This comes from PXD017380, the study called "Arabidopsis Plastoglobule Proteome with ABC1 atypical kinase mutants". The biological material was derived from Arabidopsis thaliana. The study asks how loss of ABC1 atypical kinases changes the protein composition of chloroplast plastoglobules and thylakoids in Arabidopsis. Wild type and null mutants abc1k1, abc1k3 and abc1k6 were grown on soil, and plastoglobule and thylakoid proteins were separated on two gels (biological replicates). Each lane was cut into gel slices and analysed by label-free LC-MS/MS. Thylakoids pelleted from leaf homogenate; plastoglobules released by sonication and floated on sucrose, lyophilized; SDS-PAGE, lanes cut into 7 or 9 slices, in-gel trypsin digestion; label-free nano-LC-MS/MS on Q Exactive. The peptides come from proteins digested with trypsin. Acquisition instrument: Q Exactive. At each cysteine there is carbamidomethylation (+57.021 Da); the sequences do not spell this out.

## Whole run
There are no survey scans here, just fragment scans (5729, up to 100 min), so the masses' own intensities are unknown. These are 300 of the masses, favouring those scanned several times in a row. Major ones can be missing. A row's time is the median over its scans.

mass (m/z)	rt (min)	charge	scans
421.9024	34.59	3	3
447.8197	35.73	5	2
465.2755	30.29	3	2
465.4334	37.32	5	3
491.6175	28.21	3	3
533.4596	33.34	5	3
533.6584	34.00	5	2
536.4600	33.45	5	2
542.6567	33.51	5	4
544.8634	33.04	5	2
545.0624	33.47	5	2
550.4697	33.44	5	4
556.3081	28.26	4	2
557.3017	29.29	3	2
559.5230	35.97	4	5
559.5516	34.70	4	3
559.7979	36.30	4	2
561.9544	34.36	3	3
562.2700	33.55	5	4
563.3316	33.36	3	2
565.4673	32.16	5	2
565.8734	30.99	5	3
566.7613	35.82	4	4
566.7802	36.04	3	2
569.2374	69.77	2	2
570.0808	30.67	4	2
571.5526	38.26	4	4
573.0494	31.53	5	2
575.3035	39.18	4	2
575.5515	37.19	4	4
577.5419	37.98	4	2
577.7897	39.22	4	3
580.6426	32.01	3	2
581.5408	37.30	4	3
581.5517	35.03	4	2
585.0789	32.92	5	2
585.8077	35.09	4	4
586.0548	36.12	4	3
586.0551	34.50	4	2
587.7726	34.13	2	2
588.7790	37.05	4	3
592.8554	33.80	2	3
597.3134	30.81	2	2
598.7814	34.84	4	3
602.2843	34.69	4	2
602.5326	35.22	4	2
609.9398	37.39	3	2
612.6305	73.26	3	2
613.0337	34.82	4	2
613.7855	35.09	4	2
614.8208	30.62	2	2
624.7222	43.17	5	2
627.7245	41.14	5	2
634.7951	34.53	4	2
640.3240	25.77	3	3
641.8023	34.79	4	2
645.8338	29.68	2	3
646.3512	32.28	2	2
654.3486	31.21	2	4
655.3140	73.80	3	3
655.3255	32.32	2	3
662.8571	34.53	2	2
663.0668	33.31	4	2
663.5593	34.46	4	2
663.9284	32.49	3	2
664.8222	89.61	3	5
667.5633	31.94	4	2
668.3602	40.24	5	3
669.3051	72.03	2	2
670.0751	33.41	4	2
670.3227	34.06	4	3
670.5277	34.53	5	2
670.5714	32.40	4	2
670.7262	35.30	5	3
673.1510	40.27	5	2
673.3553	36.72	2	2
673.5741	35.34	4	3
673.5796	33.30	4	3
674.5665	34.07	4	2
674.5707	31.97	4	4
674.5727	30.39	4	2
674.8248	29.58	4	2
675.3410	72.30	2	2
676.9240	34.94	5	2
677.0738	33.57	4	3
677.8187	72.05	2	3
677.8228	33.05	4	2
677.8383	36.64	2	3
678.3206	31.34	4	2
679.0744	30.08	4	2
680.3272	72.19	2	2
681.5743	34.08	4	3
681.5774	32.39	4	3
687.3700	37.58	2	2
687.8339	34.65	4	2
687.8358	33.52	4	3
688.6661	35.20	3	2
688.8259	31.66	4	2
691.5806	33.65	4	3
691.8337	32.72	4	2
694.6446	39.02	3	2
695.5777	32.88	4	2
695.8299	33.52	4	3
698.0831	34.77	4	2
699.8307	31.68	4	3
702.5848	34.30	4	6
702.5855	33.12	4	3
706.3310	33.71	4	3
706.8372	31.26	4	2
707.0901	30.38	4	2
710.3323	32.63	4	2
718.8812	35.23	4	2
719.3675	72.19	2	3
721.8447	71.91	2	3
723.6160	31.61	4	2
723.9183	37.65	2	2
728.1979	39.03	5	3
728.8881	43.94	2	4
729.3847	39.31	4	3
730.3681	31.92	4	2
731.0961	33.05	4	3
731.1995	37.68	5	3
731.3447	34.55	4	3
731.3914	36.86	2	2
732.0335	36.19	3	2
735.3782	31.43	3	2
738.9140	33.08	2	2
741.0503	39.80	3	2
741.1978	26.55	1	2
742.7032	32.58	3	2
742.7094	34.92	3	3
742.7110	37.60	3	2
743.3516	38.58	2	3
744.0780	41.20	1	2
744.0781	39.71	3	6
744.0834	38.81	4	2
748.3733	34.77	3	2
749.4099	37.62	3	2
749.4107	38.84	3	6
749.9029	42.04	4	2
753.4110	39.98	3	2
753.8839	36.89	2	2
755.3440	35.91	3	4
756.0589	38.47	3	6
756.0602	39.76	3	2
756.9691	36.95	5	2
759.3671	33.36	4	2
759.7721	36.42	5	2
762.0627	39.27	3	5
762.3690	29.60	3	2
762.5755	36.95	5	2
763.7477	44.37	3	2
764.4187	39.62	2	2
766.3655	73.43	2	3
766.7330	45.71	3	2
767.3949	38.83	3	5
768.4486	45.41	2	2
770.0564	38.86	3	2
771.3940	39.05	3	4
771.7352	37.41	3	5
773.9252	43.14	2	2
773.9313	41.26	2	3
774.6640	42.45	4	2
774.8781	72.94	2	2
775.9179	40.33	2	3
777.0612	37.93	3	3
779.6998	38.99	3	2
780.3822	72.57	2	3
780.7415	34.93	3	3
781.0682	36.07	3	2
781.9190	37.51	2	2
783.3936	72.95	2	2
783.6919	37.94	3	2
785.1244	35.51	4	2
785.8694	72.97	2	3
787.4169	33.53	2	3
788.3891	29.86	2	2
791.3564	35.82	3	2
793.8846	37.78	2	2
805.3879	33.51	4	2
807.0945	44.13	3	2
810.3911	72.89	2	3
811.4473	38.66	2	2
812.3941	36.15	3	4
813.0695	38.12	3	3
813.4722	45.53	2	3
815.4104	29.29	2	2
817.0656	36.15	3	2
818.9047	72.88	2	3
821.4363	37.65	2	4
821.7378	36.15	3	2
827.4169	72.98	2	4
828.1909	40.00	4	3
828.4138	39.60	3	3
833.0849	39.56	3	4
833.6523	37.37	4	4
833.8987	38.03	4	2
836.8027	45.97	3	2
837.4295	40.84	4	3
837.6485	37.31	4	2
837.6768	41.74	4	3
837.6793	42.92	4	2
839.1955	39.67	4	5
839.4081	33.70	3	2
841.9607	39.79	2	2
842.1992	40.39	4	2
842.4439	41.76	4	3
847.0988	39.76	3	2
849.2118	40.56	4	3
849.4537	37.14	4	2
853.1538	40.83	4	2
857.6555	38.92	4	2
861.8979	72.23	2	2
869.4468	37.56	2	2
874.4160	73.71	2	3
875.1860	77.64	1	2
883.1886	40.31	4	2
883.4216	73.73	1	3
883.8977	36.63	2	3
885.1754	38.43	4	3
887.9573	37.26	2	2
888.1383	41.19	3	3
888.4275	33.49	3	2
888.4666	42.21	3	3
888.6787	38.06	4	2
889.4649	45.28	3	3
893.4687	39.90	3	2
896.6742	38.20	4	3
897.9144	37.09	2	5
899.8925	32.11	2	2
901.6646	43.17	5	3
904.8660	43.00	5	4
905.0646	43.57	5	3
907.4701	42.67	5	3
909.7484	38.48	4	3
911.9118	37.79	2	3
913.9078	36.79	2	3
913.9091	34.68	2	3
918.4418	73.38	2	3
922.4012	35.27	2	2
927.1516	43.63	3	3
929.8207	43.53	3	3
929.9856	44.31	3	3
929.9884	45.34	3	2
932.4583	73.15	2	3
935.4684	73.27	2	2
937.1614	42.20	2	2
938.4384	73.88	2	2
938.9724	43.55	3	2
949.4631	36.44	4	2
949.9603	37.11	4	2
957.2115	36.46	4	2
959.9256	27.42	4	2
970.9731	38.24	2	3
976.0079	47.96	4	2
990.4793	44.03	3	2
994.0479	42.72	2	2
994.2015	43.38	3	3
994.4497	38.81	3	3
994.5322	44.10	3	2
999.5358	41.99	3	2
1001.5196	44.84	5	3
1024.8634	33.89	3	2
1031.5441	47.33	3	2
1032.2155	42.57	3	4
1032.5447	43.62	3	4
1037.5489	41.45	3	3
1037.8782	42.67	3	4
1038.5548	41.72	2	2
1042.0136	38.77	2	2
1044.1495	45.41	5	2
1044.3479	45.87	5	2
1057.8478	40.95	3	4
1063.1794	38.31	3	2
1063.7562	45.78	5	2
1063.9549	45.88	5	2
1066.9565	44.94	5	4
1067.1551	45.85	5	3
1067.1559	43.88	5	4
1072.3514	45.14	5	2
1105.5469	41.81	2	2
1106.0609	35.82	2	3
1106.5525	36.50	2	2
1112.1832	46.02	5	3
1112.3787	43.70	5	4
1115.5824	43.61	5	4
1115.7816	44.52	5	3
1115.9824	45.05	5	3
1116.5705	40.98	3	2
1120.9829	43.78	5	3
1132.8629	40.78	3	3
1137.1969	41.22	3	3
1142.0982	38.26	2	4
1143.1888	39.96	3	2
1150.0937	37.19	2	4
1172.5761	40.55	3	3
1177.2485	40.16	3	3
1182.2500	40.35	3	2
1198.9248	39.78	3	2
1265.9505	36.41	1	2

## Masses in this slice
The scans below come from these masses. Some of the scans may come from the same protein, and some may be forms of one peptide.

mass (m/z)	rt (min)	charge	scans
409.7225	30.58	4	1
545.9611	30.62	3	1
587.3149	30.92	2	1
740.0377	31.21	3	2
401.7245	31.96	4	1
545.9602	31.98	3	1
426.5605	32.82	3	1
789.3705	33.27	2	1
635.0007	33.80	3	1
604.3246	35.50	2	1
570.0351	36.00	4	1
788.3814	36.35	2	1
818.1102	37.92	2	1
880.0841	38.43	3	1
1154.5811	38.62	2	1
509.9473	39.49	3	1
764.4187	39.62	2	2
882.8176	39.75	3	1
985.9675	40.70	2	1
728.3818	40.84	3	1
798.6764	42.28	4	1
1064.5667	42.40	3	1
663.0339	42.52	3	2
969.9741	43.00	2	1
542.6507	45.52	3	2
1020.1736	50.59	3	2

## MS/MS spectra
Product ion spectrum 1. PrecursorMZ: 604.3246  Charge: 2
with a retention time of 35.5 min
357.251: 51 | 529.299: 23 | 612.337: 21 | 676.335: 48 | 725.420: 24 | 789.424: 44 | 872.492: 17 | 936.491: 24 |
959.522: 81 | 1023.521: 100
Candidate: ALSFIM[+15.9949]GDPIK
How sure: 0.99
Explained peaks:
- 357.251: y3
- 529.299: y5
- 612.337: y6-CH4SO
- 676.335: y6
- 725.420: y7-CH4SO
- 789.424: y7
- 872.492: y8-CH4SO
- 936.491: y8
- 959.522: y9-CH4SO
- 1023.521: y9

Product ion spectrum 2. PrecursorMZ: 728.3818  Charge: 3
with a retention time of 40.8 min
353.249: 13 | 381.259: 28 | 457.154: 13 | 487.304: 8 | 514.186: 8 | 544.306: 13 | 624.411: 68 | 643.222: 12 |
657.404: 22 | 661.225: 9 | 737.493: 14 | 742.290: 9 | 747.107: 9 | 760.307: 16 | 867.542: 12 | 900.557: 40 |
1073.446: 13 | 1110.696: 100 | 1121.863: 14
Candidate: EESEGEVANQPLYLPGLIPK
How sure: 0.90
Explained peaks:
- 457.154: b4-H2O
- 514.186: b5-H2O
- 624.411: y6
- 643.222: b6-H2O
- 661.225: b6
- 737.493: y7
- 742.290: b7-H2O
- 760.307: b7
- 900.557: y8
- 1073.446: b10
- 1110.696: y10

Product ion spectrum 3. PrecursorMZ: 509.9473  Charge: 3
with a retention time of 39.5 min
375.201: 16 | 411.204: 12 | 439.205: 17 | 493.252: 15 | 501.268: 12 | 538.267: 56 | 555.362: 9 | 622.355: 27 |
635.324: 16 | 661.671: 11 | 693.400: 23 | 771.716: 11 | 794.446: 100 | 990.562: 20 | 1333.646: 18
Candidate: VFGAYPVTATNLFK
How sure: 0.90
Explained peaks:
- 375.201: b4
- 538.267: b5
- 622.355: y5
- 635.324: b6
- 693.400: y6
- 794.446: y7
- 990.562: y9

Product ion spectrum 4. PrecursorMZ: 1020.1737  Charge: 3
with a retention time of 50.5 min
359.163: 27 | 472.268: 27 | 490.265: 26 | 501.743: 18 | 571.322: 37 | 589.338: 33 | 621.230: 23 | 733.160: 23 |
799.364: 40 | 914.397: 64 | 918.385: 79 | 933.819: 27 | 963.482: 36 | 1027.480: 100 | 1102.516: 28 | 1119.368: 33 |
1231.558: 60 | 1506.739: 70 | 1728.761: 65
Candidate: FGATIVPFGTVGEDDIAELVLDYNDLM[+15.9949]K
How sure: 0.60
Other candidates: anything else (0.40)
Explained peaks:
- 490.265: b5
- 571.322: b6-H2O
- 589.338: b6
- 799.364: y6
- 914.397: y7
- 963.482: y8-CH4SO
- 1027.480: y8
- 1506.739: b15

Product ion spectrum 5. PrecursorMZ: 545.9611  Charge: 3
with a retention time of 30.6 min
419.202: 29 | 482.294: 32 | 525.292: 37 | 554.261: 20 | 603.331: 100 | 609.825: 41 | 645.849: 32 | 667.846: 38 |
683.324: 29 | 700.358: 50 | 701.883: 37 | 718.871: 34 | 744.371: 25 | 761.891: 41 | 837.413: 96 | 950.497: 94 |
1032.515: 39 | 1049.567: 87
Candidate: LSTEGVVIHW[+31.9898]HGIR
How sure: 0.85
Other candidates: anything else (0.15)
Explained peaks:
- 525.292: y8²⁺
- 603.331: y10²⁺
- 667.846: y11²⁺
- 683.324: y5-NH3
- 700.358: y5
- 761.891: y13²⁺
- 837.413: y6
- 950.497: y7
- 1049.567: y8

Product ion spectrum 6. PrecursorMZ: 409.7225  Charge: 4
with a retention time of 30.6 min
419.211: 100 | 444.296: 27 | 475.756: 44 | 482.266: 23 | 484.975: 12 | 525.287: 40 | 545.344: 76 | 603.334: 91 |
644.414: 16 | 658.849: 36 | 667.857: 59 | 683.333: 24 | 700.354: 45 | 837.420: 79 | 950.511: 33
Candidate: LSTEGVVIHW[+31.9898]HGIR
How sure: 0.35
Other candidates: anything else (0.65)
Explained peaks:
- 419.211: y6²⁺
- 475.756: y7²⁺
- 525.287: y8²⁺
- 603.334: y10²⁺
- 658.849: y11-H2O²⁺
- 667.857: y11²⁺
- 683.333: y5-NH3
- 700.354: y5
- 837.420: y6
- 950.511: y7

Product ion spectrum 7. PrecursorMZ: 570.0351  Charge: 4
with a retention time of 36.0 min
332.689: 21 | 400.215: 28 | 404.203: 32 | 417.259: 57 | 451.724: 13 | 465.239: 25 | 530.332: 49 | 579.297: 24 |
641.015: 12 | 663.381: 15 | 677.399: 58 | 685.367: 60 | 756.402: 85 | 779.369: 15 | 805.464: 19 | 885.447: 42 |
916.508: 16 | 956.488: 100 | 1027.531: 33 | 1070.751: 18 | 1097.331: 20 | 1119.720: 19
Candidate: unidentified

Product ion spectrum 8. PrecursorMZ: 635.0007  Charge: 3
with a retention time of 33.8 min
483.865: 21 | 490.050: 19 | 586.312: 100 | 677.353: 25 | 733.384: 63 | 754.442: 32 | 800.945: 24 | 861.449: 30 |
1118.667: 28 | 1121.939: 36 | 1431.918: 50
Candidate: STNKPLINSSQFPWQR
How sure: 0.90
Explained peaks:
- 586.312: y4
- 733.384: y5
- 754.442: b7
- 800.945: y13²⁺
- 861.449: y6

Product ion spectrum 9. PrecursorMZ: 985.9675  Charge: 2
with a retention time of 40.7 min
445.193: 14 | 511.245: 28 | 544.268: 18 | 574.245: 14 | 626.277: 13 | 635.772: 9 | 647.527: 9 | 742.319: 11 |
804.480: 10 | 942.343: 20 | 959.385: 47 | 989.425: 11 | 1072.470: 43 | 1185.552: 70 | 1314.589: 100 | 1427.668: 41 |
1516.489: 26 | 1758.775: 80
Candidate: IVSDEIELLW[+31.9898]DDGYGSK
How sure: 0.90
Explained peaks:
- 445.193: internal-SDEI
- 511.245: y5
- 544.268: b5
- 626.277: y6
- 942.343: y8-NH3
- 959.385: y8
- 1072.470: y9
- 1185.552: y10
- 1314.589: y11
- 1427.668: y12
- 1758.775: y15

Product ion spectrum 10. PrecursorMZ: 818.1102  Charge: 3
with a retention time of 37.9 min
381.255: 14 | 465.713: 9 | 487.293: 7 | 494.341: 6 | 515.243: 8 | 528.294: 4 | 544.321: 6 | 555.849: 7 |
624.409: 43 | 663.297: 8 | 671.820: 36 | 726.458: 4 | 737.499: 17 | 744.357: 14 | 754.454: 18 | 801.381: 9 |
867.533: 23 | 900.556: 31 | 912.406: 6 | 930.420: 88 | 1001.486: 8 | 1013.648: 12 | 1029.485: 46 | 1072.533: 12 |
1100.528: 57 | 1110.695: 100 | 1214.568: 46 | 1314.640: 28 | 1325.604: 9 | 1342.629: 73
Relative to scan 2, this peptide measures about 269.19 Da heavier. Shared peaks include that scan's y6, y7, y8 and y10. Shifted by that mass: that scan's b6 to 930.420 (b8 here), b7 to 1029.485 (b9 here), b10 to 1342.629 (b12 here).
Candidate: LREESEGEVANQPLYLPGLIPK
How sure: 0.99
Explained peaks:
- 465.713: b8²⁺
- 487.293: internal-PLYL
- 515.243: b9²⁺
- 555.849: y10²⁺
- 624.409: y6
- 663.297: b12-NH3²⁺
- 671.820: b12²⁺
- 737.499: y7
- 744.357: b6
- 801.381: b7
- 900.556: y8
- 912.406: b8-H2O
- 930.420: b8
- 1001.486: a9
- 1013.648: y9
- 1029.485: b9
- 1072.533: a10
- 1100.528: b10
- 1110.695: y10
- 1214.568: b11
- 1314.640: a12
- 1325.604: b12-NH3
- 1342.629: b12

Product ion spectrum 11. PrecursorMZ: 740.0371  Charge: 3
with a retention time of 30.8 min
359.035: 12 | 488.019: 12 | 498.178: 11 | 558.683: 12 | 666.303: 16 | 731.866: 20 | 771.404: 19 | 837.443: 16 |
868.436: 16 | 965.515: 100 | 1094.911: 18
Candidate: LIM[+15.9949]DNYDIMKPPPNPNTTK
How sure: 0.35
Other candidates: LIMDNYDIM[+15.9949]KPPPNPNTTK (0.25); anything else (0.40)
The doubt is over which residue is modified.
Explained peaks for the first candidate:
- 771.404: y7
- 868.436: y8
- 965.515: y9

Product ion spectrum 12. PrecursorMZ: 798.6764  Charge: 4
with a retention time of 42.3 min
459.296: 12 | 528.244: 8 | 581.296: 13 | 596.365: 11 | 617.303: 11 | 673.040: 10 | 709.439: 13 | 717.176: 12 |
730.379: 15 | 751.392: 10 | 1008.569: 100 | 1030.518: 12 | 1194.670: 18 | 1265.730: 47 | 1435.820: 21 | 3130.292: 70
Candidate: EGIVM[+15.9949]AINGQFPGPTIDAVAGDTVIIHVVNK
How sure: 0.90
Explained peaks:
- 459.296: y4
- 528.244: b5-H2O
- 581.296: internal-PGPTID
- 596.365: y5
- 617.303: b6
- 709.439: y6
- 730.379: b7
- 1008.569: y20²⁺
- 1194.670: y11
- 1265.730: y12
- 1435.820: y14

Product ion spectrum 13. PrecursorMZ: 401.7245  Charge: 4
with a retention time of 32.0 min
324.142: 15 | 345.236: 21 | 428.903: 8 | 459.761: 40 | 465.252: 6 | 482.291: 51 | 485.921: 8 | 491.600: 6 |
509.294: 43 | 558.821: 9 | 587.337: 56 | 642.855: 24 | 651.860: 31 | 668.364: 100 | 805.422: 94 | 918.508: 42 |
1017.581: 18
Against scan 5, the neutral mass is about 31.99 Da lighter. Shifted by that mass, divided by the ion's charge: that scan's y5 to 668.364, y6 to 805.422, y7 to 918.508, y8 to 1017.581, y8²⁺ to 509.294.
Candidate: LSTEGVVIHWHGIR
How sure: 0.99
Explained peaks:
- 459.761: y7²⁺
- 465.252: y4-NH3
- 482.291: y4
- 509.294: y8²⁺
- 558.821: y9²⁺
- 587.337: y10²⁺
- 642.855: y11-H2O²⁺
- 651.860: y11²⁺
- 668.364: y5
- 805.422: y6
- 918.508: y7
- 1017.581: y8

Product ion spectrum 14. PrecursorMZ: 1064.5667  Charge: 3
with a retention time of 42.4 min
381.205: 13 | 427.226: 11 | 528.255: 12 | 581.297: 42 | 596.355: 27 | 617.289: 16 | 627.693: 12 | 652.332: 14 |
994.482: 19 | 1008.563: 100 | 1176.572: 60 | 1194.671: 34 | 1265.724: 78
Same neutral mass as scan 12, in a different charge state and at about the same time. Recurring here: scan 12's b6, y5, y11, y12 and y20²⁺.
Candidate: EGIVM[+15.9949]AINGQFPGPTIDAVAGDTVIIHVVNK
How sure: 0.60
Other candidates: anything else (0.40)
Explained peaks:
- 528.255: b5-H2O
- 581.297: internal-PGPTID
- 596.355: y5
- 617.289: b6
- 1008.563: y20²⁺
- 1176.572: b11
- 1194.671: y11
- 1265.724: y12

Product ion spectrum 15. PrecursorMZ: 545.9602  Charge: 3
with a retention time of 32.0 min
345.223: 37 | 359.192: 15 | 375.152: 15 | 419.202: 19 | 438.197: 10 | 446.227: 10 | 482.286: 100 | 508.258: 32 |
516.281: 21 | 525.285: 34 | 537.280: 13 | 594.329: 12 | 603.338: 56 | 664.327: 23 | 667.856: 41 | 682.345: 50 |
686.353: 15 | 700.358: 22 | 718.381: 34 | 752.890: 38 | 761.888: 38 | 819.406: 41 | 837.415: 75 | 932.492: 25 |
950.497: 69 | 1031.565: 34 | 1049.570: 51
Same precursor as scan 5. Recurring here: that scan's y5, y6, y7, y8, y8²⁺, y10²⁺, y11²⁺ and y13²⁺.
Candidate: LSTEGVVIHW[+31.9898]HGIR
How sure: 0.90
Explained peaks:
- 345.223: y3
- 375.152: internal-STEG
- 482.286: y4
- 525.285: y8²⁺
- 603.338: y10²⁺
- 667.856: y11²⁺
- 700.358: y5
- 718.381: y12²⁺
- 752.890: y13-H2O²⁺
- 761.888: y13²⁺
- 837.415: y6
- 950.497: y7
- 1049.570: y8

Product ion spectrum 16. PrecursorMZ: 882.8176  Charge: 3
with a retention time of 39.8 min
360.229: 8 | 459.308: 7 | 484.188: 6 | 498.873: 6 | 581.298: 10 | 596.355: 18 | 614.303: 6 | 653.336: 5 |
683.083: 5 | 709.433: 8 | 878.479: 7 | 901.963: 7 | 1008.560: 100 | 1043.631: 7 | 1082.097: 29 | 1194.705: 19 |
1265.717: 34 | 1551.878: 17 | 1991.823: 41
Compared with scan 12, the neutral mass is about 545.25 Da lighter. The peaks in common include scan 12's y5, y6, y12 and y20²⁺.
Candidate: AINGQFPGPTIDAVAGDTVIIHVVNK
How sure: 0.90
Explained peaks:
- 360.229: y3
- 581.298: internal-PGPTID
- 596.355: y5
- 614.303: b6-NH3
- 709.433: y6
- 1008.560: y20²⁺
- 1082.097: y21²⁺
- 1194.705: y11
- 1265.717: y12

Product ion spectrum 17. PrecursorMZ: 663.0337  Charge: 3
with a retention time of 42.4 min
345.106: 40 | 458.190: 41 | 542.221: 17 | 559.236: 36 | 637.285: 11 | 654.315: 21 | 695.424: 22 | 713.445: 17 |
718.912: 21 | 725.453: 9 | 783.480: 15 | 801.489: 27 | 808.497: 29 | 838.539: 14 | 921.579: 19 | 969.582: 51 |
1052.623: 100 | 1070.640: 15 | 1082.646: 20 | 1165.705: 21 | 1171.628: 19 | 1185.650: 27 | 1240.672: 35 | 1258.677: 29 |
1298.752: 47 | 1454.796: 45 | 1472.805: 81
Candidate: unknown

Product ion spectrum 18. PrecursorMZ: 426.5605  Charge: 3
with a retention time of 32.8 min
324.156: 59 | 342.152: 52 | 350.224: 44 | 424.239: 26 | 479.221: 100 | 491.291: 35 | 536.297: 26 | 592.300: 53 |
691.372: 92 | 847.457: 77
Compared with scan 13, this peptide measures about 326.21 Da lighter. Shifted by that mass, divided by the ion's charge: scan 13's y5 to 342.152 (y2 here), y6 to 479.221 (y3 here), y7 to 592.300 (y4 here), y8 to 691.372 (y5 here), y10²⁺ to 424.239 (y7²⁺ here).
Candidate: LSTEGVVIHWH
How sure: 0.99
Explained peaks:
- 342.152: y2
- 424.239: y7²⁺
- 479.221: y3
- 536.297: internal-VIHW
- 592.300: y4
- 691.372: y5
- 847.457: y7

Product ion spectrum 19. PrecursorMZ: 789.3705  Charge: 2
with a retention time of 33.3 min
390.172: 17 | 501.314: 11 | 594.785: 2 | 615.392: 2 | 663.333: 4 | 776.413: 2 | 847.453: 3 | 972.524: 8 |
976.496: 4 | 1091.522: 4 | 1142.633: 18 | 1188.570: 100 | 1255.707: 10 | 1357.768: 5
Candidate: M[+15.9949]EIPDEALGCGLTR
How sure: 0.90
Explained peaks:
- 390.172: b3
- 594.785: y11²⁺
- 663.333: y6
- 776.413: y7
- 847.453: y8
- 976.496: y9
- 1091.522: y10
- 1188.570: y11

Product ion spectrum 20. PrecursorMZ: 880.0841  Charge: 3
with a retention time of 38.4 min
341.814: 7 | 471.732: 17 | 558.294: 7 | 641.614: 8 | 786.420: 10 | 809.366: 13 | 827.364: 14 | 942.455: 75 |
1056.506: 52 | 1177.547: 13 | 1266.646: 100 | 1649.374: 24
Candidate: GTPWADGAAGVTQCPINPGETFTYK
How sure: 0.60
Other candidates: anything else (0.40)
Explained peaks:
- 471.732: y8²⁺
- 558.294: y4
- 809.366: b9-H2O
- 827.364: b9
- 942.455: y8
- 1056.506: y9
- 1266.646: y11

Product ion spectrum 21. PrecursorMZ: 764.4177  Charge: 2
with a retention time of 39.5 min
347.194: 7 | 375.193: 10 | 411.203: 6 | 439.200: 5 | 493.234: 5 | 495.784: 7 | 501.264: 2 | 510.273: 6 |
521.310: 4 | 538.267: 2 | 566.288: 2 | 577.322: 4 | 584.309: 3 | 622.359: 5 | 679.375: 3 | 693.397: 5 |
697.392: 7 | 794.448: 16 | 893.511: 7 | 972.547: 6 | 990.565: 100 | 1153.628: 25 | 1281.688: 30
The same neutral mass as scan 3, in a different charge state and at about the same time. Recurring here: scan 3's b5, y5, y6, y7 and y9.
Candidate: VFGAYPVTATNLFK
How sure: 0.99
Explained peaks:
- 439.200: internal-FGAY
- 495.784: y9²⁺
- 510.273: a5
- 521.310: y4
- 538.267: b5
- 577.322: y10²⁺
- 584.309: internal-PVTATN
- 622.359: y5
- 693.397: y6
- 794.448: y7
- 893.511: y8
- 972.547: y9-H2O
- 990.565: y9
- 1153.628: y10
- 1281.688: y12

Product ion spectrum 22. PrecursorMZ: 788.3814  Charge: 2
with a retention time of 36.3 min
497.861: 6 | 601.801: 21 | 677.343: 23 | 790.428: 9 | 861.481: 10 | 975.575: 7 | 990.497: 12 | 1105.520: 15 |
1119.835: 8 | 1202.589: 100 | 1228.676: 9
Candidate: MEIPDEALGCGLTR[+14.0157]
How sure: 0.35
Other candidates: anything else (0.65)
Explained peaks:
- 601.801: y11²⁺
- 677.343: y6
- 790.428: y7
- 990.497: y9
- 1105.520: y10
- 1202.589: y11

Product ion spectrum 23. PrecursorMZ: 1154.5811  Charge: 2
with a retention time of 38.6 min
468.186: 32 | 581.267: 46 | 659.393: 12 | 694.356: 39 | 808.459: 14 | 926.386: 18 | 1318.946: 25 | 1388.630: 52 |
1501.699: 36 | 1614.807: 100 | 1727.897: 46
Candidate: SHDQLILLNTQNLYEDYTK
How sure: 0.90
Explained peaks:
- 468.186: b4
- 581.267: b5
- 694.356: b6
- 1388.630: y11
- 1501.699: y12
- 1614.807: y13
- 1727.897: y14

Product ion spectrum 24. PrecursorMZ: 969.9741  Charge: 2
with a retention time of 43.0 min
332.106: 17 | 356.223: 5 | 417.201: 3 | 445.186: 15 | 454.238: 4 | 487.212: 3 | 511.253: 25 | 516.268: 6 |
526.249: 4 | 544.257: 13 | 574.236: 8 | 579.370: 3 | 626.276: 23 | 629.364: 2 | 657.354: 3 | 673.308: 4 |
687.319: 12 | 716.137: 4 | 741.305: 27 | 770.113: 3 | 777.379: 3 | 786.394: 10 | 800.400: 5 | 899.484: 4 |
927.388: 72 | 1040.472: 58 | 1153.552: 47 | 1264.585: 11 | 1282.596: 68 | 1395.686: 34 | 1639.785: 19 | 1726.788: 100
Relative to scan 9, the neutral mass is about 31.99 Da lighter. Shared peaks include scan 9's b5, y5 and y6. Shifted by that mass: that scan's y8 to 927.388, y9 to 1040.472, y10 to 1153.552, y11 to 1282.596, y12 to 1395.686.
Candidate: IVSDEIELLWDDGYGSK
How sure: 0.99
Explained peaks:
- 454.238: y4
- 511.253: y5
- 516.268: a5
- 526.249: b5-H2O
- 544.257: b5
- 626.276: y6
- 657.354: b6
- 741.305: y7
- 786.394: b7
- 899.484: b8
- 927.388: y8
- 1040.472: y9
- 1153.552: y10
- 1264.585: y11-H2O
- 1282.596: y11
- 1395.686: y12
- 1726.788: y15

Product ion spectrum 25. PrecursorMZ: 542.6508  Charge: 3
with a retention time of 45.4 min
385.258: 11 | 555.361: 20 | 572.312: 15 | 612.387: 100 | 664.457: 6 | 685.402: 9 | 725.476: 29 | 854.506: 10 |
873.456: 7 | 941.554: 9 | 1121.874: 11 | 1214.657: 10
Candidate: TM[+15.9949]LPLLSELGGIIPR
How sure: 0.99
Explained peaks:
- 385.258: y3
- 555.361: y5
- 572.312: b5
- 612.387: y6
- 685.402: b6
- 725.476: y7
- 854.506: y8
- 941.554: y9

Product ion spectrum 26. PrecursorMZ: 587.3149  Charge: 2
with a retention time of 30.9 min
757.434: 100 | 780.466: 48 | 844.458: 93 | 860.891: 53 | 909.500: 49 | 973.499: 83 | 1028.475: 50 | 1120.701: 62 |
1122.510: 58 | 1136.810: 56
Candidate: SLESPVM[+15.9949]GLPK
How sure: 0.90
Explained peaks:
- 757.434: y7
- 780.466: y8-CH4SO
- 844.458: y8
- 909.500: y9-CH4SO
- 973.499: y9

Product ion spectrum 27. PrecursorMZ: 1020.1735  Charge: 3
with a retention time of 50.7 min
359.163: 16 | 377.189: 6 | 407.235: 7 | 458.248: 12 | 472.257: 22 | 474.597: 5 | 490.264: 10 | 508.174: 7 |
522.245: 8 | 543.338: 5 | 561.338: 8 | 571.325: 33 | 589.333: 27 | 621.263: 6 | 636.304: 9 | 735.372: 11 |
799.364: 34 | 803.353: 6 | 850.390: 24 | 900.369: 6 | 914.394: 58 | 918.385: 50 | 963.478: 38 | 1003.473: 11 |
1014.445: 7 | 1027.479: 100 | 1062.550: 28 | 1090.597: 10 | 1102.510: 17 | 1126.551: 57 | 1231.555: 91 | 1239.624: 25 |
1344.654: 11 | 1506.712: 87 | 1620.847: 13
Candidate: FGATIVPFGTVGEDDIAELVLDYNDLM[+15.9949]K
How sure: 0.90
Explained peaks:
- 377.189: b4
- 407.235: y3
- 472.257: b5-H2O
- 490.264: b5
- 561.338: a6
- 571.325: b6-H2O
- 589.333: b6
- 636.304: y5
- 735.372: y6-CH4SO
- 799.364: y6
- 850.390: y7-CH4SO
- 914.394: y7
- 963.478: y8-CH4SO
- 1027.479: y8
- 1062.550: y9-CH4SO
- 1090.597: b11
- 1126.551: y9
- 1239.624: y10
- 1506.712: b15

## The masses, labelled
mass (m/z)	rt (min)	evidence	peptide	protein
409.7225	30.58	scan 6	LSTEGVVIHW[+31.9898]HGIR (only a guess)	AAO, if the peptide is right
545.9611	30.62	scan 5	LSTEGVVIHW[+31.9898]HGIR	AAO
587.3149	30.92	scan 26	SLESPVM[+15.9949]GLPK	LOX6
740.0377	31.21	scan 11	LIM[+15.9949]DNYDIMKPPPNPNTTK (only a guess)	AAO, if the peptide is right
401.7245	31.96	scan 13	LSTEGVVIHWHGIR	AAO
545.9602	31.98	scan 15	LSTEGVVIHW[+31.9898]HGIR	AAO
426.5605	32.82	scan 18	LSTEGVVIHWH	AAO
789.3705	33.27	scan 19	M[+15.9949]EIPDEALGCGLTR	AAO
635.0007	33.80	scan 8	STNKPLINSSQFPWQR	LOX6
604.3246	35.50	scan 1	ALSFIM[+15.9949]GDPIK	PES1
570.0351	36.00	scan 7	unknown	-
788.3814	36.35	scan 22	MEIPDEALGCGLTR[+14.0157] (only a guess)	AAO, if the peptide is right
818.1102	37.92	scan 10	LREESEGEVANQPLYLPGLIPK	PES1
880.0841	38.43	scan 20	GTPWADGAAGVTQCPINPGETFTYK (uncertain)	AAO, if the peptide is right
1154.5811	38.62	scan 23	SHDQLILLNTQNLYEDYTK	AAO
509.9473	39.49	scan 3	VFGAYPVTATNLFK	PES1
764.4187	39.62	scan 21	VFGAYPVTATNLFK	PES1
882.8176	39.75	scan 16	AINGQFPGPTIDAVAGDTVIIHVVNK	AAO
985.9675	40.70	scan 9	IVSDEIELLW[+31.9898]DDGYGSK	PES1
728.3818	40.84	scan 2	EESEGEVANQPLYLPGLIPK	PES1
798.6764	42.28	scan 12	EGIVM[+15.9949]AINGQFPGPTIDAVAGDTVIIHVVNK	AAO
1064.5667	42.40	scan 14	EGIVM[+15.9949]AINGQFPGPTIDAVAGDTVIIHVVNK (uncertain)	AAO, if the peptide is right
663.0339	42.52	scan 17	unknown	-
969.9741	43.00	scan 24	IVSDEIELLWDDGYGSK	PES1
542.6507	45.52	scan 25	TM[+15.9949]LPLLSELGGIIPR	PES1
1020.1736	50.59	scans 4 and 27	FGATIVPFGTVGEDDIAELVLDYNDLM[+15.9949]K	PES1

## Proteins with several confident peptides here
- Scans 1, 2, 3, 9, 10, 21, 24, 25 and 27: 7 peptides of Phytyl ester synthase 1, chloroplastic (PES1, Q9ZVN2). These scans cover residues 74-90, 251-261, 287-301, 501-514, 557-584 and 604-625 of its 704 residues. Scan 4 may belong here too.
- Scans 5, 12, 13, 15, 16, 18, 19 and 23: 6 peptides of L-ascorbate oxidase (AAO, Q8LPL3). These scans cover residues 41-85, 361-379 and 551-564 of its 573 residues. Scans 6, 11, 14, 20 and 22 may belong here too.
- Scans 8 and 26: 2 peptides of Lipoxygenase 6, chloroplastic (LOX6, Q9CAG3). These scans cover residues 58-73 and 134-144 of its 917 residues.